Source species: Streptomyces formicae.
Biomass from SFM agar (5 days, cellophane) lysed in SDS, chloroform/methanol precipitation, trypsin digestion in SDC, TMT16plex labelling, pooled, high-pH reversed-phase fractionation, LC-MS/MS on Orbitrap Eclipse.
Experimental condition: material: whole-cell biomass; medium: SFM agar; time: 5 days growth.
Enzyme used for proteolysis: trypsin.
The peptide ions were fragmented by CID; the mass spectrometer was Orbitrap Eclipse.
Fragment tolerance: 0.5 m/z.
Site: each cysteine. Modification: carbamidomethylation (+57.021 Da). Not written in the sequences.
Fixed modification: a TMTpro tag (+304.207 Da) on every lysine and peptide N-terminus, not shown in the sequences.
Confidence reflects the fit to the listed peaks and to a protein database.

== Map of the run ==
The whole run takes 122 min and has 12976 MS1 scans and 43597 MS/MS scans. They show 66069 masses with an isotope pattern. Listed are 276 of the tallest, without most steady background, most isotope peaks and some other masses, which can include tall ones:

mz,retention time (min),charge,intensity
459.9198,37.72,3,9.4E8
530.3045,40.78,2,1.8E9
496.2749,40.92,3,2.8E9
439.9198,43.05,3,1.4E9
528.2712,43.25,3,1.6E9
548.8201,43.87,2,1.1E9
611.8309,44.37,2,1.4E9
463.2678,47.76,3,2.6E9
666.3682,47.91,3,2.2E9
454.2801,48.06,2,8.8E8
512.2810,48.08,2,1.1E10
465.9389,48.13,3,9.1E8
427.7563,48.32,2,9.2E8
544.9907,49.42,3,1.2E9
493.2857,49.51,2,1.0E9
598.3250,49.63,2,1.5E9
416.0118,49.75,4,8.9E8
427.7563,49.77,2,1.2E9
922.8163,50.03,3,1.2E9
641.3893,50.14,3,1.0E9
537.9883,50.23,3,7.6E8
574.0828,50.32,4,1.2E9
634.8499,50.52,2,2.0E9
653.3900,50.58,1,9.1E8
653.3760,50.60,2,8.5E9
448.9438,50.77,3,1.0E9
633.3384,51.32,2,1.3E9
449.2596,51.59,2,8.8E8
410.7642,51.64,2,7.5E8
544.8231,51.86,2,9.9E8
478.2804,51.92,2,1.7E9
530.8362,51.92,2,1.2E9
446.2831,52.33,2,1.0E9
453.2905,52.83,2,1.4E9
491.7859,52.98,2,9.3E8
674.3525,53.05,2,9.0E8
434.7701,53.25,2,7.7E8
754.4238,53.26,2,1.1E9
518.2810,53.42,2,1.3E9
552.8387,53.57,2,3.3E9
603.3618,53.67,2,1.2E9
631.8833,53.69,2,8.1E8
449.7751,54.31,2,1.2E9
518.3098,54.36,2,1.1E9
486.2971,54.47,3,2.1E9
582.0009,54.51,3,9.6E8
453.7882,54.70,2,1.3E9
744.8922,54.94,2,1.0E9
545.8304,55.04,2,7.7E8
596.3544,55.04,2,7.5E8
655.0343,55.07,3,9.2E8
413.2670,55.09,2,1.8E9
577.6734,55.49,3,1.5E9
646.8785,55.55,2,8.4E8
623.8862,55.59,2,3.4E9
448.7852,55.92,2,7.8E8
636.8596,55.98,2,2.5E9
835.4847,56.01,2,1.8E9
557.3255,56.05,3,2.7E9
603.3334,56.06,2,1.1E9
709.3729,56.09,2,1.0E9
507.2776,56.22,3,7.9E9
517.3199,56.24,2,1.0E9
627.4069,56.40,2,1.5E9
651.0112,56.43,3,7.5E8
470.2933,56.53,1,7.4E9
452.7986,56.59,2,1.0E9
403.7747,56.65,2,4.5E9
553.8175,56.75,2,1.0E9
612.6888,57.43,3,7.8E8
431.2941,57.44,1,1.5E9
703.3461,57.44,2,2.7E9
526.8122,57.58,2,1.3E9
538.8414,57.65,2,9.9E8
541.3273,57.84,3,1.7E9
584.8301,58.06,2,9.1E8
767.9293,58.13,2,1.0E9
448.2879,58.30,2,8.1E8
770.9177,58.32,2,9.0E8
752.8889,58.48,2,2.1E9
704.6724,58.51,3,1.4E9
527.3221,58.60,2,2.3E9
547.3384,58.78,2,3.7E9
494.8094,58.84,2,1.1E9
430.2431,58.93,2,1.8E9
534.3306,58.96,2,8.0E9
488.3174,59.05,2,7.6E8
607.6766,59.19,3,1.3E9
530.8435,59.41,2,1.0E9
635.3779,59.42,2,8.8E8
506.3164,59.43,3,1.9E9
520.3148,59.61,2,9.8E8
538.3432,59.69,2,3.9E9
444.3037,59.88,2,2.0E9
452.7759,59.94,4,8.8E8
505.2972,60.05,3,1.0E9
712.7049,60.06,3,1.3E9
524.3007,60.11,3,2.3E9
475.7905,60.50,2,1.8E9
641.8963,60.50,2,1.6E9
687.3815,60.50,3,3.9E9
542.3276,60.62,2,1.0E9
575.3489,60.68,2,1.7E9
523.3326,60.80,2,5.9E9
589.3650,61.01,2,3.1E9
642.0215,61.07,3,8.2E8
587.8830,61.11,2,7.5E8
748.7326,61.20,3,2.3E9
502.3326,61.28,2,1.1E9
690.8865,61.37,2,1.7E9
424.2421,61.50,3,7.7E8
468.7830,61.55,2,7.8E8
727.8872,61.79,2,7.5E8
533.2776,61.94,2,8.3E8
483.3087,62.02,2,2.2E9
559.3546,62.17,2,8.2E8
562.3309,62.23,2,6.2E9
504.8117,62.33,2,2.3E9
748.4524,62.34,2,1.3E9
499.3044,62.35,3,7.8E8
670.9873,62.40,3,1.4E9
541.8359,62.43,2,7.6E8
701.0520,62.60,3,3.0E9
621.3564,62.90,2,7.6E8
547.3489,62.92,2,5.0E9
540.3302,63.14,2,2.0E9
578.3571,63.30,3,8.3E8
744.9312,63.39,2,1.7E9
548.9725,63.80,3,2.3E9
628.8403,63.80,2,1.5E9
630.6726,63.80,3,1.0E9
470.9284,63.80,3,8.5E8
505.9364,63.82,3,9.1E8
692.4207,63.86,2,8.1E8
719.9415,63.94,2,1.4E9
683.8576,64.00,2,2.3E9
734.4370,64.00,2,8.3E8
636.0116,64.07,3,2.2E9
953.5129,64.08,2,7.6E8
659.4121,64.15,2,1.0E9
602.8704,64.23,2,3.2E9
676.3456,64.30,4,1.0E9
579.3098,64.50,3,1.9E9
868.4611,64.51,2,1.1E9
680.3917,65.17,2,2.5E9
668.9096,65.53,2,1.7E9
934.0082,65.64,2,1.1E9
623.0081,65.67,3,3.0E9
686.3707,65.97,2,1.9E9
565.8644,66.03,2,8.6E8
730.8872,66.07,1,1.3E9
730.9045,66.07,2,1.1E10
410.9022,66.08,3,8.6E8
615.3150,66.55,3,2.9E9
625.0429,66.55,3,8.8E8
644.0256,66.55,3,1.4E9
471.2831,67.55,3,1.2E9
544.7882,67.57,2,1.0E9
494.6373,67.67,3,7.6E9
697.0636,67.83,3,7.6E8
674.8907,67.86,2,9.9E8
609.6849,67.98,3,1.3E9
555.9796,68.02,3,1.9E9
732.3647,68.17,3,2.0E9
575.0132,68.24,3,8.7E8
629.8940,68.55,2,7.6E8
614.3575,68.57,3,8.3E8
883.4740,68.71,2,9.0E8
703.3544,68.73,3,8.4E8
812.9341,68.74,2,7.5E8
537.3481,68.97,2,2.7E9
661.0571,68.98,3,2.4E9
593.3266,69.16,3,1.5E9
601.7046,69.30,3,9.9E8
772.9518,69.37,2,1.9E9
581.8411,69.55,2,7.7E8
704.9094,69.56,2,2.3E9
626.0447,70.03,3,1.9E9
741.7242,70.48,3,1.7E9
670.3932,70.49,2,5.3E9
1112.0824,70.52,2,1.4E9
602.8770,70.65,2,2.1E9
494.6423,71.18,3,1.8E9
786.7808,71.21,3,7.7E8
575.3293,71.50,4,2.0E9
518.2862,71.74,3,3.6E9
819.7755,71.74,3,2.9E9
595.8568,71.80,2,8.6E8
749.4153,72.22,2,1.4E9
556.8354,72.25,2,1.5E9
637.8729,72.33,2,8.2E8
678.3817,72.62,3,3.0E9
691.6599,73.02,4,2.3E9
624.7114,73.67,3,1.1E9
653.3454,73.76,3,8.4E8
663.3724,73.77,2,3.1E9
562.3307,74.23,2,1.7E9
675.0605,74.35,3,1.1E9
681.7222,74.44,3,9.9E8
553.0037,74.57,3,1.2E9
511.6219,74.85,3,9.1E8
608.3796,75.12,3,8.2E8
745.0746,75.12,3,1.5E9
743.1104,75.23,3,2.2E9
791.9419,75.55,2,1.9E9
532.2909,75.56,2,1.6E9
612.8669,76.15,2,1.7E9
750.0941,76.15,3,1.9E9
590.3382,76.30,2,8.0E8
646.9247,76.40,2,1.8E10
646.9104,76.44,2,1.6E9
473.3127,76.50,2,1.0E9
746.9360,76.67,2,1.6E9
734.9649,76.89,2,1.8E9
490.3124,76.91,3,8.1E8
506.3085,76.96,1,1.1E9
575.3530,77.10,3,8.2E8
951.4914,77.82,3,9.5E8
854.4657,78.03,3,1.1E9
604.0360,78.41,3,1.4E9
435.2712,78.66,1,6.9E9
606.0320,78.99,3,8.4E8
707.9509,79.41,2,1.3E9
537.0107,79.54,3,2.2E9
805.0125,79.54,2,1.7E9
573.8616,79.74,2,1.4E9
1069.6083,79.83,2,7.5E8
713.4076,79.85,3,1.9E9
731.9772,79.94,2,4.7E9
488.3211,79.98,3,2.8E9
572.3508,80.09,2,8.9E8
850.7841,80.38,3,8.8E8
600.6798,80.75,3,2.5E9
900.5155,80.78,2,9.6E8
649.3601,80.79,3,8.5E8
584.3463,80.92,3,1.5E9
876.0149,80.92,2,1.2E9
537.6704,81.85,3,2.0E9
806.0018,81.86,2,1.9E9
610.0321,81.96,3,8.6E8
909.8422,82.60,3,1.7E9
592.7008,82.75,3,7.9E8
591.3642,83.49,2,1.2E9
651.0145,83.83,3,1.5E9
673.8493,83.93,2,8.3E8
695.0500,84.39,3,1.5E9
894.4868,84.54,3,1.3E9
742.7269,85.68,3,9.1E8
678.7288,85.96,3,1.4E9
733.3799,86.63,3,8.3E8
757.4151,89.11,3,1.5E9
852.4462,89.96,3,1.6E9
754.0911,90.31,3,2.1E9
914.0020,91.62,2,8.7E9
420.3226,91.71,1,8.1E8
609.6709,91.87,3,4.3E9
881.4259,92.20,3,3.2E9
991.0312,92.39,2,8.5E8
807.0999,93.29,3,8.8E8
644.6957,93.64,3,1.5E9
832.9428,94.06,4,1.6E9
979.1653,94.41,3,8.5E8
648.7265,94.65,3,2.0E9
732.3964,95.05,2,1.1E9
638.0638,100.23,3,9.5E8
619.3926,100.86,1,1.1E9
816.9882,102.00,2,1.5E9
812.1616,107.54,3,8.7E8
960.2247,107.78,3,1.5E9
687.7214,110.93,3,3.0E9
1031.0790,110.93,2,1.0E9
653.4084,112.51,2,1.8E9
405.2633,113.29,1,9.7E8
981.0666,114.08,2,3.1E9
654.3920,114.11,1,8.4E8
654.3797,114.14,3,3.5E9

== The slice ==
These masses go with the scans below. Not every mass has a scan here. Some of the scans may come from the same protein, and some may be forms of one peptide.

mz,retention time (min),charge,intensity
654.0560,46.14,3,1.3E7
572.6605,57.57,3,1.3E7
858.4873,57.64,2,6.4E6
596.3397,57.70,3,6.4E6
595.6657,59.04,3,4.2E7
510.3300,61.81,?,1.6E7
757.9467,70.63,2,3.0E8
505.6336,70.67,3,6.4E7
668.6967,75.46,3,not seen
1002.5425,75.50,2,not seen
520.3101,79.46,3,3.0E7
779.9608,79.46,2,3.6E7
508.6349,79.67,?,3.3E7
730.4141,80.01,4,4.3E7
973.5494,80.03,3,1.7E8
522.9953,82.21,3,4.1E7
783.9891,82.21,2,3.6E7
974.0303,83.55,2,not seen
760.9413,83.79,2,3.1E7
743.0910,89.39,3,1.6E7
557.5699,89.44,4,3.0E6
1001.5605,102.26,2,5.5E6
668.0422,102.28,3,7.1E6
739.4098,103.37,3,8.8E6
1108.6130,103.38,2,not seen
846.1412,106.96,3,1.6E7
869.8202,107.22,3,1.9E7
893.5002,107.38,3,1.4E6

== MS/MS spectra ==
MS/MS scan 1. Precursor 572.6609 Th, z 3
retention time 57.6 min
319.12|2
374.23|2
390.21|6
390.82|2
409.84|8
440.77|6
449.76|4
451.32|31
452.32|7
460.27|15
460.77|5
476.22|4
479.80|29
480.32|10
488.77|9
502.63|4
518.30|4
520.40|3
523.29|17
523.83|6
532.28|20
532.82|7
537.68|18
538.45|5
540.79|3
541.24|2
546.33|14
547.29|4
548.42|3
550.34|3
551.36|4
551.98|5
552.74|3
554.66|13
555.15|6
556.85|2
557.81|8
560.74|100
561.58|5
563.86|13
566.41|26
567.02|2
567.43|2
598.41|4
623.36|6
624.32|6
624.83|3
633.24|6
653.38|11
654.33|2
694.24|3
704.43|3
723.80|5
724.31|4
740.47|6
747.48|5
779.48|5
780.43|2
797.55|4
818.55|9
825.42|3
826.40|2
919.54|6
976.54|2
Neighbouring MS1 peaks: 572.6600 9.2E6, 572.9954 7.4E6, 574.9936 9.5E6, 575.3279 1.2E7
Peaks accounted for: y1 451.32; y2 566.41; y3 653.38; y4 740.47; y5 797.55; y6 2+ 449.76; b4 747.48; b5 818.55; b6 919.54; b6 2+ 460.27; b7 976.54; b7 2+ 488.77; b8 2+ 532.28; b7-H2O 2+ 479.80; b8-H2O 2+ 523.29; y1 M+1 452.32; y3 M+1 654.33
Sequences that fit:
1) VTIEATGSSDK, 99%

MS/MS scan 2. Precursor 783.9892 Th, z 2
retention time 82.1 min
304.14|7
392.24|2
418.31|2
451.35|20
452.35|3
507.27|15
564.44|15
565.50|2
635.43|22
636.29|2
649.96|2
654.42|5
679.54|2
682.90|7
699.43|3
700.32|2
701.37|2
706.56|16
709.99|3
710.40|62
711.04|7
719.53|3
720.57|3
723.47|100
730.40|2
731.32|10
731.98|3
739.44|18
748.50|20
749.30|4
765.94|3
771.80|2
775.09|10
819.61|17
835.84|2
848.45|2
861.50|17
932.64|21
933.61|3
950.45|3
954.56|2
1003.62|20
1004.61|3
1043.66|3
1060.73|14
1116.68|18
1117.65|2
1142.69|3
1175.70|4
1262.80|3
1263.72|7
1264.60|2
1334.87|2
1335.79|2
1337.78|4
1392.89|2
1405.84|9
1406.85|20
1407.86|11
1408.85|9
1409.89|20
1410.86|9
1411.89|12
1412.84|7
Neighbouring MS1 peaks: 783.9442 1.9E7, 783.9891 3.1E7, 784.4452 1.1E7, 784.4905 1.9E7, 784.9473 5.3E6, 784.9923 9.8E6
Peaks accounted for: y1 451.35; y2 564.44; y4 706.56; y5 819.61; y6 932.64; y7 1060.73; y8 1175.70; b1 392.24; b2 507.27; b4 748.50; b5 861.50; b7 1003.62; b8 1116.68; y7-NH3 1043.66; b4-H2O 730.40; b4-NH3 731.32; y3 or b3 635.43; precursor-H2O 2+ 775.09; y1 M+1 452.35; y2 M+1 565.50; y6 M+1 933.61; b7 M+1 1004.61; b8 M+1 1117.65
Sequences that fit:
1) SDQILAALK, 99%

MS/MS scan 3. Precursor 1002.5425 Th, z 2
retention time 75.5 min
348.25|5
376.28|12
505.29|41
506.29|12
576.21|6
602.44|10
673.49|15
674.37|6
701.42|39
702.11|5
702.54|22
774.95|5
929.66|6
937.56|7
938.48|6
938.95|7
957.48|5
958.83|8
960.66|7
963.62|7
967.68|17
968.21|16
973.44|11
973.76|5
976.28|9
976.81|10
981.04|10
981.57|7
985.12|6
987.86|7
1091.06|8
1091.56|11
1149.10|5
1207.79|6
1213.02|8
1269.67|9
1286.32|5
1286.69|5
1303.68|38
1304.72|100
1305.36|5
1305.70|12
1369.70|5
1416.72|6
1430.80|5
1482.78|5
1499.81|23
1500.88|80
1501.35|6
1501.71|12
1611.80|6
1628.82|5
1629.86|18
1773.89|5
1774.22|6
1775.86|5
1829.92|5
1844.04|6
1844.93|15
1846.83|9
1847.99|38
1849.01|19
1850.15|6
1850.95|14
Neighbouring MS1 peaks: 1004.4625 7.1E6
Peaks accounted for: y6 674.37; y12 1303.68; y13 2+ 702.11; y14 1499.81; y15 1628.82; b1 376.28; b2 505.29; b3 602.44; b4 701.42; b15 1829.92; y12-NH3 1286.69; y14-NH3 1482.78; y15-NH3 1611.80; a1 348.25; a4 673.49; b2 M+1 506.29
Sequences that fit:
1) AEPVPGTCLTVTLEGR, 99%

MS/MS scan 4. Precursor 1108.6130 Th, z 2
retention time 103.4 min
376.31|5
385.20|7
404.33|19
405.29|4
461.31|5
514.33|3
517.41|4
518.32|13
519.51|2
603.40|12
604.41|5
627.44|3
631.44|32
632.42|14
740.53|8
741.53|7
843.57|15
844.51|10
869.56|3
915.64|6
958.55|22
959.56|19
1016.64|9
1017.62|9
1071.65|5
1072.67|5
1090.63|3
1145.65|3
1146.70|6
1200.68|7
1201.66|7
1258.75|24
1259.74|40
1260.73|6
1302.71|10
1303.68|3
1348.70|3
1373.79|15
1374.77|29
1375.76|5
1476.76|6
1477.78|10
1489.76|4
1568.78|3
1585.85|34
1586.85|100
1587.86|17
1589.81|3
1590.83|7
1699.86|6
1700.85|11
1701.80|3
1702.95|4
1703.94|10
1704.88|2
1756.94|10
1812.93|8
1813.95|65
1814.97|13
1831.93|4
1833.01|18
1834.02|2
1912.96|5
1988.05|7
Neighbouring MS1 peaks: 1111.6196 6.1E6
Peaks accounted for: y3 385.20; y4 514.33; y5 627.44; y6 740.53; y7 869.56; y8 1016.64; y9 1145.65; y10 1258.75; y11 1373.79; y13 1585.85; y16 1812.93; b1 404.33; b2 461.31; b3 518.32; b4 631.44; b6 843.57; b7 958.55; b8 1071.65; b9 1200.68; b11 1476.76; b12 1589.81; b13 1702.95; b14 1831.93; y13-NH3 1568.78; b14-H2O 1813.95; a1 376.31; a4 603.40; b1 M+1 405.29; b3 M+1 519.51; b4 M+1 632.42; b6 M+1 844.51; b14-H2O M+1 1814.97
Sequences that fit:
1) VGGLPDDIEFELIEPLR, 99%

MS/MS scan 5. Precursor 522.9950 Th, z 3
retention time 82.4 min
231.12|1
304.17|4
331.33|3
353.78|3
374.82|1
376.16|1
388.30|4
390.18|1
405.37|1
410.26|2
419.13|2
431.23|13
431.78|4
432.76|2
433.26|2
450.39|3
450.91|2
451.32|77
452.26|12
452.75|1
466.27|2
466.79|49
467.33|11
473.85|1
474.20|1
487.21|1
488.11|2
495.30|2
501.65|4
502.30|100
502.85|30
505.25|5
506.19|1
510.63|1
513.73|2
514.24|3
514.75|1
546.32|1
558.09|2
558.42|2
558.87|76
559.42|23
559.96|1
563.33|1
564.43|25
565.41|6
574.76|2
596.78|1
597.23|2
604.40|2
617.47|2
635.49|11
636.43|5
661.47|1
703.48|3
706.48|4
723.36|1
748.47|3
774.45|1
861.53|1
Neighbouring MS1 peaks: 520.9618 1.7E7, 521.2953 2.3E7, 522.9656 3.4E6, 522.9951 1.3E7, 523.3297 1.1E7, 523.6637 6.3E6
The same neutral mass as scan 2, at another charge and at about the same time. Recurring here: scan 2's b4, y1, y2 and y4.
Peaks accounted for: y1 451.32; y2 564.43; y3 635.49; y4 706.48; y4 2+ 353.78; y5 2+ 410.26; b4 748.47; b5 2+ 431.23; b7 2+ 502.30; b8 2+ 558.87; b6 2+ or y6 2+ 466.79; y1 M+1 452.26; y2 M+1 565.41; y3 M+1 636.43
Sequences that fit:
1) SDQILAALK, 99%

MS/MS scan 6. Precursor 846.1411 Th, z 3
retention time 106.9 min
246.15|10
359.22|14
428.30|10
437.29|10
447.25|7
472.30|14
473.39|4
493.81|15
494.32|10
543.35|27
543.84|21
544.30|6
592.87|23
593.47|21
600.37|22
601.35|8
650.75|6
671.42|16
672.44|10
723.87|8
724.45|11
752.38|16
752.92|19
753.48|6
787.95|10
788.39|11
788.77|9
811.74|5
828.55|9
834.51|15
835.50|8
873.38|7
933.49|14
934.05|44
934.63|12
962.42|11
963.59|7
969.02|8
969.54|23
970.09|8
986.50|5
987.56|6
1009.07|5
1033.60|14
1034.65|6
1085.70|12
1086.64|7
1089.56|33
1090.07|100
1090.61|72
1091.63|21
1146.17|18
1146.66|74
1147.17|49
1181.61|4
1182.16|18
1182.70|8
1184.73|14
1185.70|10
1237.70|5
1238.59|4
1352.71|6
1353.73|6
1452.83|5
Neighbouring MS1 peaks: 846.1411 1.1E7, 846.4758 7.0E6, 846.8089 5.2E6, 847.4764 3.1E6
Peaks accounted for: y2 246.15; y3 359.22; y4 472.30; y5 600.37; y6 671.42; y7 834.51; y8 962.42; y9 1033.60; y10 1090.61; y11 1237.70; y12 1352.71; b2 447.25; b6 2+ 437.29; b7 986.50; b7 2+ 493.81; b8 1085.70; b8 2+ 543.35; b9 1184.73; b9 2+ 592.87; b11 2+ 723.87; b12 2+ 752.92; b13 2+ 787.95; b15 2+ 933.49; b16 2+ 969.02; b18 2+ 1090.07; b19 2+ 1146.17; b20 2+ 1181.61; y4 M+1 473.39; y5 M+1 601.35; y7 M+1 835.50; y8 M+1 963.59; y9 M+1 1034.65; b8 M+1 1086.64; y10 M+1 1091.63; b9 M+1 1185.70; y11 M+1 1238.59; y12 M+1 1353.73
Sequences that fit:
1) AAPETVLVVDFGAQYAQLIAR, 99%

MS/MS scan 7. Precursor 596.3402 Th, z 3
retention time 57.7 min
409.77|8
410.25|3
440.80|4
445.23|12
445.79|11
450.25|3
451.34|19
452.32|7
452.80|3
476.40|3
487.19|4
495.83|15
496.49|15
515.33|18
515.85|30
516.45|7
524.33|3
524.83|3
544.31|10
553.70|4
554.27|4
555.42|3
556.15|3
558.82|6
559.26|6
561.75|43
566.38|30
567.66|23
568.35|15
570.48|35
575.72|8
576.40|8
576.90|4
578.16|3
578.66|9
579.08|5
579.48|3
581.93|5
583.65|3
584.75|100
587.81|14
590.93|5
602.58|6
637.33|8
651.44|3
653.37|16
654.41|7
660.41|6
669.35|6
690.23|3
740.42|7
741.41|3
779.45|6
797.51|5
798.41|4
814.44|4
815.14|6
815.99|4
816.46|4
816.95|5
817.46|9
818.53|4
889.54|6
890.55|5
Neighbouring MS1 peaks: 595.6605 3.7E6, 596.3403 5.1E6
Compared with scan 1, this peptide measures about 71.04 Da heavier. Recurring here: scan 1's y1, y2, y3, y4 and y5. Moved by the same mass, divided by the ion's charge: scan 1's b5 to 889.54 (b6 here), b6 2+ to 495.83 (b7 2+ here), b8 2+ to 567.66 (b9 2+ here).
Peaks accounted for: y1 451.34; y2 566.38; y3 653.37; y4 740.42; y5 797.51; b3 576.40; b6 889.54; b6 2+ 445.23; b7 2+ 495.83; b9 2+ 567.66; b8-H2O 2+ 515.33; y1 M+1 452.32; y3 M+1 654.41; y4 M+1 741.41
Sequences that fit:
1) AVTIEATGSSDK, 90%

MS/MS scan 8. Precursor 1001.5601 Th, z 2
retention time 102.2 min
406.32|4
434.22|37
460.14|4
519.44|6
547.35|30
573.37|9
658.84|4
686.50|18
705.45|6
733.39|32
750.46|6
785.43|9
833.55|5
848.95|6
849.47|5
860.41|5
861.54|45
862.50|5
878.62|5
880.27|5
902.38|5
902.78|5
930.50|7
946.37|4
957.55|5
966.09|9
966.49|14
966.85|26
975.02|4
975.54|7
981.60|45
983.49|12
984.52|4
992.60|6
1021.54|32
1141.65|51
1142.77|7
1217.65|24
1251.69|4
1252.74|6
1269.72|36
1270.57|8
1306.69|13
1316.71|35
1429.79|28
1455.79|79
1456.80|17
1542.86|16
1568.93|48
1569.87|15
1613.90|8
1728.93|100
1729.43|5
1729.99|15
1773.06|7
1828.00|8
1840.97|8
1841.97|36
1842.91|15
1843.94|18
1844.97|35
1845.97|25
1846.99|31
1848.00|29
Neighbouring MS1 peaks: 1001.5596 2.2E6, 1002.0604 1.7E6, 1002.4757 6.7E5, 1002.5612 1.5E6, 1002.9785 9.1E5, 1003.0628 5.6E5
Peaks accounted for: y4 460.14; y5 573.37; y6 686.50; y7 785.43; y9 981.60; y10 1141.65; y11 1269.72; y12 1455.79; y13 1568.93; b1 434.22; b2 547.35; b3 733.39; b4 861.54; b5 1021.54; b7 1217.65; b8 1316.71; b9 1429.79; b10 1542.86; b11 1613.90; b12 1728.93; b13 1828.00; y11-H2O 1251.69; y11-NH3 1252.74; a1 406.32; a2 519.44; a3 705.45; a4 833.55; precursor-H2O 2+ 992.60; b4 M+1 862.50; y10 M+1 1142.77; y11 M+1 1270.57; y12 M+1 1456.80; y13 M+1 1569.87
Sequences that fit:
1) EIWQCPVVLLADVR, 99%

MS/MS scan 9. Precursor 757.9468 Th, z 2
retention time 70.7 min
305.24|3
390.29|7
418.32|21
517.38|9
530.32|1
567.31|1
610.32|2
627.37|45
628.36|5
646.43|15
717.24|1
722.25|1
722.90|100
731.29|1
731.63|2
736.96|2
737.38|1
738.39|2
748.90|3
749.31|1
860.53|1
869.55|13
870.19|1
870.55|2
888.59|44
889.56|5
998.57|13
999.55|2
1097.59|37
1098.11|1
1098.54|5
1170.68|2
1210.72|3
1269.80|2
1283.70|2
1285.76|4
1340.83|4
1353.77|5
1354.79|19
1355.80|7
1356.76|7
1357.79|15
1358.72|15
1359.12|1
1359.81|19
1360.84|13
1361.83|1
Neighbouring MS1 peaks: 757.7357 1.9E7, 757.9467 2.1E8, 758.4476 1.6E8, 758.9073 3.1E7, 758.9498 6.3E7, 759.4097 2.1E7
Peaks accounted for: y7 627.37; y9 869.55; y10 998.57; y11 1097.59; b1 418.32; b2 517.38; b3 646.43; b5 888.59; b9 1170.68; b10 1269.80; b11 1340.83; y8-H2O 738.39; a1 390.29; precursor-H2O 2+ 748.90; b5 M+1 889.56; y10 M+1 999.55
Sequences that fit:
1) IVELEPGGAVAR, 99%

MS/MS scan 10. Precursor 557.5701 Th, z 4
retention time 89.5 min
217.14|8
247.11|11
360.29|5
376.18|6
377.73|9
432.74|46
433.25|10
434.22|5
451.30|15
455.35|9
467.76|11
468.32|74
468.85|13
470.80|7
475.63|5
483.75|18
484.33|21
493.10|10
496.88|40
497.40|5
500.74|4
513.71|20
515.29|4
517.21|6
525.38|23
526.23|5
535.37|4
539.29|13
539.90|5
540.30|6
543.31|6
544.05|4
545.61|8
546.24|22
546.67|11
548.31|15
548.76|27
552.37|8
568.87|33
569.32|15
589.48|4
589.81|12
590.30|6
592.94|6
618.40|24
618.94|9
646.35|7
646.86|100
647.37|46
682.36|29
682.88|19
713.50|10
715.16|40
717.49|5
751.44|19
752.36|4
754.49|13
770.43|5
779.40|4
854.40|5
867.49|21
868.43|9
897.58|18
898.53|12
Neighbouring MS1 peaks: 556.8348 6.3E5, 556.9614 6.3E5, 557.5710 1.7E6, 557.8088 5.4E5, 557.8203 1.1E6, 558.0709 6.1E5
Peaks accounted for: y5 2+ 467.76; y6 2+ 525.38; y7 2+ 568.87; y8 2+ 618.40; y9 2+ 646.86; y10 2+ 682.36; y11 3+ 493.10; b4 751.44; b5 2+ 432.74; b7 2+ 496.88; b8 2+ 546.24; b9 2+ 589.81; y2-H2O 589.48; b4 M+1 752.36
Sequences that fit:
1) FLDALAGVSDPETKR, 99%

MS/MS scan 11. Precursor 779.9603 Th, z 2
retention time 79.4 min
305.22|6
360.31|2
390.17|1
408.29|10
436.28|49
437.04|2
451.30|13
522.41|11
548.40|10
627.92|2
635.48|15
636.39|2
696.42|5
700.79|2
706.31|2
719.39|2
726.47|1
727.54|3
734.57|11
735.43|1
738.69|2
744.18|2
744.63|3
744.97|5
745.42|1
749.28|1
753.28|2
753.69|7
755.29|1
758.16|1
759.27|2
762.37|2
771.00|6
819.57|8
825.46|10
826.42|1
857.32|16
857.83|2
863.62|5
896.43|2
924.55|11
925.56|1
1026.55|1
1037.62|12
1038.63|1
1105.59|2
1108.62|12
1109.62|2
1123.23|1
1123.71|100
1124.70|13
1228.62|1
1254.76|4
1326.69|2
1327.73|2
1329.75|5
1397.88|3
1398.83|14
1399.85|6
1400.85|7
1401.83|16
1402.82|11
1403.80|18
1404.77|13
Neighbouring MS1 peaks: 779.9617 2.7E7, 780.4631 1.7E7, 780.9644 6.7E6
Peaks accounted for: y1 451.30; y2 522.41; y3 635.48; y4 734.57; y5 863.62; y7 1123.71; b1 436.28; b3 696.42; b4 825.46; b5 924.55; b6 1037.62; b7 1108.62; a1 408.29; precursor-H2O 2+ 771.00; y3 M+1 636.39; y4 M+1 735.43; b4 M+1 826.42; b5 M+1 925.56; b6 M+1 1038.63; b7 M+1 1109.62; y7 M+1 1124.70
Sequences that fit:
1) MPYEVLAK, 99%

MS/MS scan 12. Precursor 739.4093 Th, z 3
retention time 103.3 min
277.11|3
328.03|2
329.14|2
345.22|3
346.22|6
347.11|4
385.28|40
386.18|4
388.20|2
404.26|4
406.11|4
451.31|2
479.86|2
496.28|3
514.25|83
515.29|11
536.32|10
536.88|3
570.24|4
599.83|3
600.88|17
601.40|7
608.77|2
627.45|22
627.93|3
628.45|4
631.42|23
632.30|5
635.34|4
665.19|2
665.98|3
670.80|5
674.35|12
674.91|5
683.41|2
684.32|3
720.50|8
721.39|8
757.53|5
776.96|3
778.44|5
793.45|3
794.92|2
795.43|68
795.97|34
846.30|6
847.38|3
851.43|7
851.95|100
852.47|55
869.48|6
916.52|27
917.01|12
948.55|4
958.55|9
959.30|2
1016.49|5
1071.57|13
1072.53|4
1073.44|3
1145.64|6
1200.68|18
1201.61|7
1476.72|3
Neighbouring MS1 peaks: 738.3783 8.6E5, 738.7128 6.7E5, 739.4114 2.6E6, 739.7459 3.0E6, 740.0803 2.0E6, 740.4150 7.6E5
Same neutral mass as scan 4, in a different charge state and at about the same time. Shared peaks include scan 4's b9, b11, y3, y4, y5, y7, y8 and y9.
Peaks accounted for: y3 385.28; y4 514.25; y5 627.45; y7 869.48; y8 1016.49; y9 1145.64; y13 2+ 793.45; b1 404.26; b4 631.42; b7 958.55; b8 1071.57; b8 2+ 536.32; b9 1200.68; b9 2+ 600.88; b10 2+ 674.35; b11 1476.72; b12 2+ 795.43; b13 2+ 851.95; b14 2+ 916.52; y4-H2O 496.28; y3 M+1 386.18; y4 M+1 515.29; b4 M+1 632.30; b8 M+1 1072.53; b9 M+1 1201.61
Sequences that fit:
1) VGGLPDDIEFELIEPLR, 99%

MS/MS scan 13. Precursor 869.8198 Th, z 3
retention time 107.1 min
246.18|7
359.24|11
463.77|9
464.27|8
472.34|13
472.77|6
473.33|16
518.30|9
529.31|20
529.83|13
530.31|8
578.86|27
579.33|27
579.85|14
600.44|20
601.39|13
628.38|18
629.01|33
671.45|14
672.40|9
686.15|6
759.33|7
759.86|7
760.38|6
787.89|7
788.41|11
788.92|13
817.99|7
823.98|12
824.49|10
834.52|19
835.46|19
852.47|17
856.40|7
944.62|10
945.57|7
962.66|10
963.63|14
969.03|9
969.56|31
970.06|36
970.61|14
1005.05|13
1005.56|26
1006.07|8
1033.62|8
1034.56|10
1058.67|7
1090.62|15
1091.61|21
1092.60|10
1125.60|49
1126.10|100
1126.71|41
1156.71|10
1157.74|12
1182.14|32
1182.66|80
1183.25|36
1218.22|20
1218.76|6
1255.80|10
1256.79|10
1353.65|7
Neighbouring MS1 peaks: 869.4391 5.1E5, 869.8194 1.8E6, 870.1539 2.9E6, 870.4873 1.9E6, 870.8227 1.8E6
Relative to scan 6, this peptide measures about 71.04 Da heavier. Shared peaks include that scan's y3, y4, y5, y6, y7, y8, y9 and y10. Moved by the same mass, divided by the ion's charge: scan 6's b2 to 518.30 (b3 here), b8 to 1156.71 (b9 here), b9 to 1255.80 (b10 here), b11 2+ to 759.33 (b12 2+ here), b15 2+ to 969.03 (b16 2+ here).
Peaks accounted for: y2 246.18; y3 359.24; y4 472.34; y5 600.44; y6 671.45; y7 834.52; y8 962.66; y9 1033.62; y10 1090.62; b3 518.30; b7 944.62; b9 1156.71; b10 1255.80; b11 2+ 686.15; b12 2+ 759.33; b13 2+ 787.89; b16 2+ 969.03; b19 2+ 1125.60; b20 2+ 1182.14
Sequences that fit:
1) AAAPETVLVVDFGAQYAQLIAR, 90%

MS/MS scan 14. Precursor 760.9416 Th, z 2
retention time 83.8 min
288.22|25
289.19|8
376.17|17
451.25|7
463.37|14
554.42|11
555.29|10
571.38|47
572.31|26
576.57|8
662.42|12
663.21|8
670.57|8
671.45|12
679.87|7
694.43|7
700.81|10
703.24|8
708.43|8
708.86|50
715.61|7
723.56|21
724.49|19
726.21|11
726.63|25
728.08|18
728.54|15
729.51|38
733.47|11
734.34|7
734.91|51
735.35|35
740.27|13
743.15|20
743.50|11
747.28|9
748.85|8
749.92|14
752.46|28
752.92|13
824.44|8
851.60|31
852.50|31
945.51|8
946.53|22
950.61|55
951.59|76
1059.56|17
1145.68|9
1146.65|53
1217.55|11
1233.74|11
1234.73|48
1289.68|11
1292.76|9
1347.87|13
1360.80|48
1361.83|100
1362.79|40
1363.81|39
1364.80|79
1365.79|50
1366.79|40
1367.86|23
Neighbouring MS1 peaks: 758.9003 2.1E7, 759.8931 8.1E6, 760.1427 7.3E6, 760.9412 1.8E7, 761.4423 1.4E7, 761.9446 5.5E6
Peaks accounted for: y2 288.22; y5 571.38; y6 670.57; y8 945.51; y10 1145.68; b1 376.17; b2 463.37; b3 576.57; b4 723.56; b5 851.60; b6 950.61; b9 1233.74; y5-NH3 554.42
Sequences that fit:
1) ASLFQVPGELR, 80%

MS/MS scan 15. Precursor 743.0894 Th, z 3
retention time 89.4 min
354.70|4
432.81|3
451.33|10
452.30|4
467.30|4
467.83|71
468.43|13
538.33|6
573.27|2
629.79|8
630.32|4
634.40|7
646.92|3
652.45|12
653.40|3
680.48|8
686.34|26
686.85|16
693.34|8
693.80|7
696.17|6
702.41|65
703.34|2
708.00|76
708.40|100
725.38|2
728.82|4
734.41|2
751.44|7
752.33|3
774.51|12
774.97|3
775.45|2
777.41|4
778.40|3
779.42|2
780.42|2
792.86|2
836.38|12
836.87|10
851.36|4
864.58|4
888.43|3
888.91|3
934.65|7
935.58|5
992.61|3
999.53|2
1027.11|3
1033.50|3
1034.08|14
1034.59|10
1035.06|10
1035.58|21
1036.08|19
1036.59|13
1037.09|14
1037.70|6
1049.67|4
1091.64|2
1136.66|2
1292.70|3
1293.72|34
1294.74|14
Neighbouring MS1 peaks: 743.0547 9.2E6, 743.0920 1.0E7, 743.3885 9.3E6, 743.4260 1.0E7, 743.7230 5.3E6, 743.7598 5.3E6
The same neutral mass as scan 10, in a different charge state and at about the same time. Shared peaks include that scan's b4, y5 2+ and y9 2+.
Peaks accounted for: y3 708.40; y3 2+ 354.70; y5 934.65; y5 2+ 467.83; y6 1049.67; y7 1136.66; y9 1292.70; y9 2+ 646.92; y12 2+ 774.51; y14 2+ 888.43; b3 680.48; b4 751.44; b5 864.58; b7 992.61; b8 1091.64; b10 1293.72; b14 2+ 1027.11; b11-H2O 2+ 686.85; a3 652.45; b4 M+1 752.33; b10 M+1 1294.74
Sequences that fit:
1) FLDALAGVSDPETKR, 99%

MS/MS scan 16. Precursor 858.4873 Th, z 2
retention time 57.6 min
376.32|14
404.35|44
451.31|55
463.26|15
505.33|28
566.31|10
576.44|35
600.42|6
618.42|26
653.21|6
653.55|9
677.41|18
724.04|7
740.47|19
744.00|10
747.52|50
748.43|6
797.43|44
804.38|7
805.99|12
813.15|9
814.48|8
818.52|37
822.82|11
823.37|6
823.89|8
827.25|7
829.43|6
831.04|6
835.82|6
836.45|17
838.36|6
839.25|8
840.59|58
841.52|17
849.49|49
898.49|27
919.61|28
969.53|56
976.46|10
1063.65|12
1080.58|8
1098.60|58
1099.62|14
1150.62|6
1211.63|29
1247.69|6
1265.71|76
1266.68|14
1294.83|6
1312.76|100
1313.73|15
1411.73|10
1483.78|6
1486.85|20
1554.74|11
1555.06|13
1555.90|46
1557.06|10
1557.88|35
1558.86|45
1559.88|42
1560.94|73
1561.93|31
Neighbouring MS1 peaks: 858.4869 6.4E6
The same neutral mass as scan 1, at another charge and at about the same time. Recurring here: that scan's b5, b6, b7, y1, y2, y3, y4 and y5.
Peaks accounted for: y1 451.31; y2 566.31; y3 653.55; y4 740.47; y5 797.43; y6 898.49; y7 969.53; y8 1098.60; y9 1211.63; y10 1312.76; b1 404.35; b2 505.33; b3 618.42; b4 747.52; b5 818.52; b6 919.61; b7 976.46; b8 1063.65; b9 1150.62; b10 1265.71; y8-H2O 1080.58; y10-H2O 1294.83; b3-H2O 600.42; b10-H2O 1247.69; a1 376.32; precursor-H2O 2+ 849.49; b4 M+1 748.43; y8 M+1 1099.62; b10 M+1 1266.68; y10 M+1 1313.73
Sequences that fit:
1) VTIEATGSSDK, 99%

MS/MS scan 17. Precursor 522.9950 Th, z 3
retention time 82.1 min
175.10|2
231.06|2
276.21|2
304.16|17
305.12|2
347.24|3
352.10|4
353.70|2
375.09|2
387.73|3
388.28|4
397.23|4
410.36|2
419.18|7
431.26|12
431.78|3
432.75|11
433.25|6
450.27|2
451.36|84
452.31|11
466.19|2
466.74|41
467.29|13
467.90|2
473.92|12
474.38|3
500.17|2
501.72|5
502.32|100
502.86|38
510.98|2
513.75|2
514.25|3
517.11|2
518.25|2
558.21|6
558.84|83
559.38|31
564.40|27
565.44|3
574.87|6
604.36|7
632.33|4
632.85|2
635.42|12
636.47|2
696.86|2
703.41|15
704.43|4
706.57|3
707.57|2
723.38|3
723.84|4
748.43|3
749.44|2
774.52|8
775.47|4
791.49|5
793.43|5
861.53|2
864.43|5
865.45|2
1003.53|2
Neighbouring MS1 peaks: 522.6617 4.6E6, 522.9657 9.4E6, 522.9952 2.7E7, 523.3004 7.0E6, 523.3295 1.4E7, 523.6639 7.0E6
The same precursor as scan 5 and at about the same time. The peaks in common include that scan's b4, b5 2+, b7 2+, b8 2+, y1, y2, y4 and y4 2+.
Peaks accounted for: y1 451.36; y2 564.40; y4 706.57; y4 2+ 353.70; b4 748.43; b5 861.53; b5 2+ 431.26; b7 2+ 502.32; b8 2+ 558.84; y1-H2O 433.25; b6 2+ or y6 2+ 466.74; y3 or b3 635.42; y1 M+1 452.31; y2 M+1 565.44; y4 M+1 707.57
Sequences that fit:
1) SDQILAALK, 85%

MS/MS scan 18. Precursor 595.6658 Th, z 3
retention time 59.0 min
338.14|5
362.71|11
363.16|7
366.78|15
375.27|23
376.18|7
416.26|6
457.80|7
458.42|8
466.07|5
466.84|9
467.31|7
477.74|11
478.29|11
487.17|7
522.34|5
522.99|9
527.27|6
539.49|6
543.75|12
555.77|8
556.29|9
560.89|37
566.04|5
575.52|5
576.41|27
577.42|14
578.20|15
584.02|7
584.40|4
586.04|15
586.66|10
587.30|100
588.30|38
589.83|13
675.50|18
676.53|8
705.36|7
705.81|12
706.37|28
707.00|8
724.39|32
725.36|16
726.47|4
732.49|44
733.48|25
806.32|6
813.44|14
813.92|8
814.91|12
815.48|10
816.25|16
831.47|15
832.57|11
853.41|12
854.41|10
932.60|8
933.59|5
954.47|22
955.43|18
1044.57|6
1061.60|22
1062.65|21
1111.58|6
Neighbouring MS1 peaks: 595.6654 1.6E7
Peaks accounted for: y3 375.27; y5 587.30; y6 724.39; y6 2+ 362.71; y7 853.41; y8 954.47; y8 2+ 477.74; y9 2+ 527.27; y10 2+ 555.77; b3 576.41; b4 675.50; b5 732.49; b6 831.47; b7 932.60; b7 2+ 466.84; b8 1061.60; b11 2+ 705.81; b6-H2O 813.44; b7-H2O 2+ 457.80; b8-H2O 2+ 522.34; precursor-H2O 3+ 589.83; y3 M+1 376.18; b3 M+1 577.42; y5 M+1 588.30; b4 M+1 676.53; y6 M+1 725.36; b5 M+1 733.48; b7 M+1 933.59
Sequences that fit:
1) SLAVGVTEHPDISR, 99%

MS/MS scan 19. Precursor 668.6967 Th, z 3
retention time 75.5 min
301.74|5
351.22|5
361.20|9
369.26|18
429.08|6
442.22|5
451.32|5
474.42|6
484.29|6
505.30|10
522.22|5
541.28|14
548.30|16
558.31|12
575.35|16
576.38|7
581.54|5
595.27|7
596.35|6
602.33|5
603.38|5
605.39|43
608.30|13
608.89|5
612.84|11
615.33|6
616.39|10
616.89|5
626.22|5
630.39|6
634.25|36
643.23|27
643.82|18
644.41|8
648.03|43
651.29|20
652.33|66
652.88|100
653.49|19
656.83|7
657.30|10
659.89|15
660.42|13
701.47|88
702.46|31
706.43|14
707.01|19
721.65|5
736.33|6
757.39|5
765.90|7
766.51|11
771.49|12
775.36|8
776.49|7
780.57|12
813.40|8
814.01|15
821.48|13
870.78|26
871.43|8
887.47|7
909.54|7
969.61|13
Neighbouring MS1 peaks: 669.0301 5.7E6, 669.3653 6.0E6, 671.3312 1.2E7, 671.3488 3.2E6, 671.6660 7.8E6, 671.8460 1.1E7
Same neutral mass as scan 3, at another charge and at about the same time. Shared peaks include scan 3's b2, b3 and b4.
Peaks accounted for: y3 361.20; y4 474.42; y7 775.36; y12 2+ 652.33; b2 505.30; b3 602.33; b4 701.47; b9 2+ 615.33; b12 2+ 765.90; y5-NH3 558.31; b11-H2O 2+ 706.43; y5 or y10 2+ 575.35; b4 M+1 702.46
Sequences that fit:
1) AEPVPGTCLTVTLEGR, 99%

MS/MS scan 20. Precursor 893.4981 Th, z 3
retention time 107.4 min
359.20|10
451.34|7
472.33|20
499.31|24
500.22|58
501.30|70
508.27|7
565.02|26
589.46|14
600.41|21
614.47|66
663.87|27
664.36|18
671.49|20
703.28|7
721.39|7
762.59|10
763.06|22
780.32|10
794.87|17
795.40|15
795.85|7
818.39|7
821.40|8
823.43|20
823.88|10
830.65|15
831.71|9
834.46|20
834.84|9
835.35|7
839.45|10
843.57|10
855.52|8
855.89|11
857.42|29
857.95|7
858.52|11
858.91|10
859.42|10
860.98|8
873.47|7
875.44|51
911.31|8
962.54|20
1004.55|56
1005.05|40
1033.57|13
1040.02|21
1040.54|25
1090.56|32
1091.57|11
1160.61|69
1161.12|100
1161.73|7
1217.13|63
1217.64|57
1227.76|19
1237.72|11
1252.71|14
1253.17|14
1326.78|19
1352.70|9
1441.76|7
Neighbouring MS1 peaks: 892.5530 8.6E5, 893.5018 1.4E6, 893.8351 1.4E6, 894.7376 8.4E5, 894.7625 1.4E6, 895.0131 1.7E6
Compared with scan 13, this peptide measures about 71.03 Da heavier. Shared peaks include that scan's y3, y4, y5, y6, y7, y8, y9 and y10. Shifted by that mass, divided by the ion's charge: that scan's b3 to 589.46 (b4 here), b9 to 1227.76 (b10 here), b10 to 1326.78 (b11 here), b11 2+ to 721.39 (b12 2+ here), b12 2+ to 794.87 (b13 2+ here).
Peaks accounted for: y3 359.20; y4 472.33; y5 600.41; y6 671.49; y7 834.46; y8 962.54; y9 1033.57; y10 1090.56; y11 1237.72; y12 1352.70; b4 589.46; b9 2+ 565.02; b10 1227.76; b10 2+ 614.47; b11 1326.78; b11 2+ 663.87; b12 1441.76; b12 2+ 721.39; b13 2+ 794.87; b15 2+ 858.91; b17 2+ 1004.55; b18 2+ 1040.54; b20 2+ 1161.12; b21 2+ 1217.13; b22 2+ 1253.17; b14 2+ or y15-H2O 2+ 823.43; y10 M+1 1091.57
Sequences that fit:
1) AAAAPETVLVVDFGAQYAQLIAR, 99%

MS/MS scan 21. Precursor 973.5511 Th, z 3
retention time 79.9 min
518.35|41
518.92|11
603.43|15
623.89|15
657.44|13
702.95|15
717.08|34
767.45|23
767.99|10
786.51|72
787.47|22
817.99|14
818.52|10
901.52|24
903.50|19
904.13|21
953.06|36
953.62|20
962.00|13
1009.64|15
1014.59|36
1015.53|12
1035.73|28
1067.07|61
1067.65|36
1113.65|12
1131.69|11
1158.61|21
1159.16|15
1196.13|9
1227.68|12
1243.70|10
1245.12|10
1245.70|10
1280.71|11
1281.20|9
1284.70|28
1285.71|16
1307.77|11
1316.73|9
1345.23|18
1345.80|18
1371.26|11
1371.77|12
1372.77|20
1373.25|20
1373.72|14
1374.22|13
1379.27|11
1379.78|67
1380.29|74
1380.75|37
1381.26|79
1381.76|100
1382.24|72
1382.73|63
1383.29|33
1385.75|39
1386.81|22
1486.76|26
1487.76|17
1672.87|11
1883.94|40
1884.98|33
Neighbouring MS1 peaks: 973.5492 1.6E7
Peaks accounted for: y6 657.44; y7 786.51; y8 901.52; y9 1014.59; y10 1113.65; y11 1227.68; y12 1284.70; y13 1385.75; y14 1486.76; y15 1672.87; y17 1883.94; y18 2+ 1158.61; y20 2+ 1243.70; b4 603.43; b5 1035.73; b5 2+ 518.35; b7 2+ 623.89; b8 2+ 717.08; b9 2+ 767.45; b10 2+ 817.99; b12 2+ 903.50; b13 2+ 953.06; b14 2+ 1009.64; b15 2+ 1067.07; b16 2+ 1131.69; b17 2+ 1196.13; b18 2+ 1245.12; b19 2+ 1280.71; b21 2+ 1373.25; y7 M+1 787.47; y9 M+1 1015.53; y12 M+1 1285.71; y13 M+1 1386.81; y14 M+1 1487.76; y17 M+1 1884.98
Sequences that fit:
1) GAGIKPNWTTGNVIDEQVAAIR, 99%

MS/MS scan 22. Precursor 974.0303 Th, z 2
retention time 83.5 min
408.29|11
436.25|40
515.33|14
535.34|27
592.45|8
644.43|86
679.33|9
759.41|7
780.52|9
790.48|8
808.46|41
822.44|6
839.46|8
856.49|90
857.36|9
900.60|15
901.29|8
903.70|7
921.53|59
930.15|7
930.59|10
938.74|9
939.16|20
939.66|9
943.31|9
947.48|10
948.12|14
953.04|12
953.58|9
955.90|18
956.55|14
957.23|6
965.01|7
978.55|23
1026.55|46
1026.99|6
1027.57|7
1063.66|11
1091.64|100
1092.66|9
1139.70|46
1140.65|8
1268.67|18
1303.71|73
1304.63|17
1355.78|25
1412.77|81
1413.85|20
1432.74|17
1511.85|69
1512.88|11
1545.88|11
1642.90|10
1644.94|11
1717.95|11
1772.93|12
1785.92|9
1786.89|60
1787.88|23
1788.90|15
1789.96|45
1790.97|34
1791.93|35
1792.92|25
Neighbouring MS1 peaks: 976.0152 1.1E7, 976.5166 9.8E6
Peaks accounted for: y4 515.33; y5 644.43; y6 759.41; y7 856.49; y9 1026.55; y10 1139.70; y11 1268.67; y12 1355.78; y13 1412.77; y14 1511.85; b1 436.25; b2 535.34; b3 592.45; b4 679.33; b5 808.46; b6 921.53; b7 978.55; b8 1091.64; b10 1303.71; b11 1432.74; b12 1545.88; b13 1644.94; b14 1772.93; y7-NH3 839.46; b5-H2O 790.48; b6-H2O 903.70; a1 408.29; a5 780.52; a8 1063.66; precursor-H2O 2+ 965.01; y7 M+1 857.36; b8 M+1 1092.66; y10 M+1 1140.65; b10 M+1 1304.63; y13 M+1 1413.85; y14 M+1 1512.88
Sequences that fit:
1) MVGSELGLPDEIVQR, 99%

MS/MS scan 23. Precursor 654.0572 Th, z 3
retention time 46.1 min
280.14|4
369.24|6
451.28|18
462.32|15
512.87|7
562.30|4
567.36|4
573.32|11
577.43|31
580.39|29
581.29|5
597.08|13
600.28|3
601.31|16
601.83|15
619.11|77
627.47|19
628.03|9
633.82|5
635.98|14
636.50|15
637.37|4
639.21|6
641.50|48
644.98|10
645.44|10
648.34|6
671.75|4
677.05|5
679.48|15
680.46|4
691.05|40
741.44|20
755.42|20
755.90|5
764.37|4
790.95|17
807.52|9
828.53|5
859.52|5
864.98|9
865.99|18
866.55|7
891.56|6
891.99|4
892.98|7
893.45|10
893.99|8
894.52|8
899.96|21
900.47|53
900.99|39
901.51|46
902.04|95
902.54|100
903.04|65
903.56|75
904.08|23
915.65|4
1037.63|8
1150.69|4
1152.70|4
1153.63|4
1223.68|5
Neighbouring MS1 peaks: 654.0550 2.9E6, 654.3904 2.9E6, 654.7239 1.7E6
Peaks accounted for: y1 451.28; y2 580.39; y3 679.48; y4 807.52; y6 1037.63; y8 1223.68; b1 2+ 369.24; b3 2+ 462.32; b4 2+ 512.87; b5 2+ 577.43; b6 2+ 641.50; b7 2+ 691.05; b8 2+ 755.42; y2-H2O 562.30; precursor-H2O 3+ 648.34; y2 M+1 581.29; y3 M+1 680.46
Sequences that fit:
1) KGETEQVEK, 99%

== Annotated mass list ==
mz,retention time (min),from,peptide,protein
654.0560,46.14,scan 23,KGETEQVEK,guaA
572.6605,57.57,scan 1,VTIEATGSSDK,Acetolactate synthase small subunit (A0A291QFX6)
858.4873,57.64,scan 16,VTIEATGSSDK,Acetolactate synthase small subunit (A0A291QFX6)
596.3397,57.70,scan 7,AVTIEATGSSDK,Acetolactate synthase small subunit (A0A291QFX6)
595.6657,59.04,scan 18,SLAVGVTEHPDISR,Acetolactate synthase small subunit (A0A291QFX6)
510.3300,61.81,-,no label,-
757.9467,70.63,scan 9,IVELEPGGAVAR,Acetolactate synthase small subunit (A0A291QFX6)
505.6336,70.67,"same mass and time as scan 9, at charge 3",IVELEPGGAVAR,Acetolactate synthase small subunit (A0A291QFX6)
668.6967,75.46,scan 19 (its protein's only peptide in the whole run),AEPVPGTCLTVTLEGR,radA (rests on one peptide)
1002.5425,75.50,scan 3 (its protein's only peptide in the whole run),AEPVPGTCLTVTLEGR,radA (rests on one peptide)
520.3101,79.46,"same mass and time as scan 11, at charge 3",MPYEVLAK,guaA
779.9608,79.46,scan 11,MPYEVLAK,guaA
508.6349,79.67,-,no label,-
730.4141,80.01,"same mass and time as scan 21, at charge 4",GAGIKPNWTTGNVIDEQVAAIR,guaA
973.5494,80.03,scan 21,GAGIKPNWTTGNVIDEQVAAIR,guaA
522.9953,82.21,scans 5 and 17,SDQILAALK,Uncharacterized protein (A0A291QKD7)
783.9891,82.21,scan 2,SDQILAALK,Uncharacterized protein (A0A291QKD7)
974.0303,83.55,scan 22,MVGSELGLPDEIVQR,guaA
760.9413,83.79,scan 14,ASLFQVPGELR (uncertain),"Uncharacterized protein (A0A291QKD7), if the peptide is right"
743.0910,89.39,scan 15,FLDALAGVSDPETKR,guaA
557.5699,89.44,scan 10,FLDALAGVSDPETKR,guaA
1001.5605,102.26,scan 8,EIWQCPVVLLADVR,guaA
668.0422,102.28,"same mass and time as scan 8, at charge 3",EIWQCPVVLLADVR,guaA
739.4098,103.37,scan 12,VGGLPDDIEFELIEPLR,guaA
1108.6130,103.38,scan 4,VGGLPDDIEFELIEPLR,guaA
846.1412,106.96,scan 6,AAPETVLVVDFGAQYAQLIAR,guaA
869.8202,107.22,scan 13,AAAPETVLVVDFGAQYAQLIAR,guaA
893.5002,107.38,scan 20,AAAAPETVLVVDFGAQYAQLIAR,guaA

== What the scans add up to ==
- Scans 1, 7, 9, 16 and 18: 4 peptides of Acetolactate synthase small subunit (KY5_5672, A0A291QFX6). These scans cover residues 34-47, 75-86 and 121-132 of its 175 residues.
- Scans 4, 6, 8, 10, 11, 12, 13, 15, 20, 21, 22 and 23: 10 peptides of GMP synthase [glutamine-hydrolyzing] (guaA, A0A291QE45). These scans cover residues 7-29, 198-219, 264-272, 291-305, 361-377, 386-400, 443-456 and 489-496 of its 526 residues.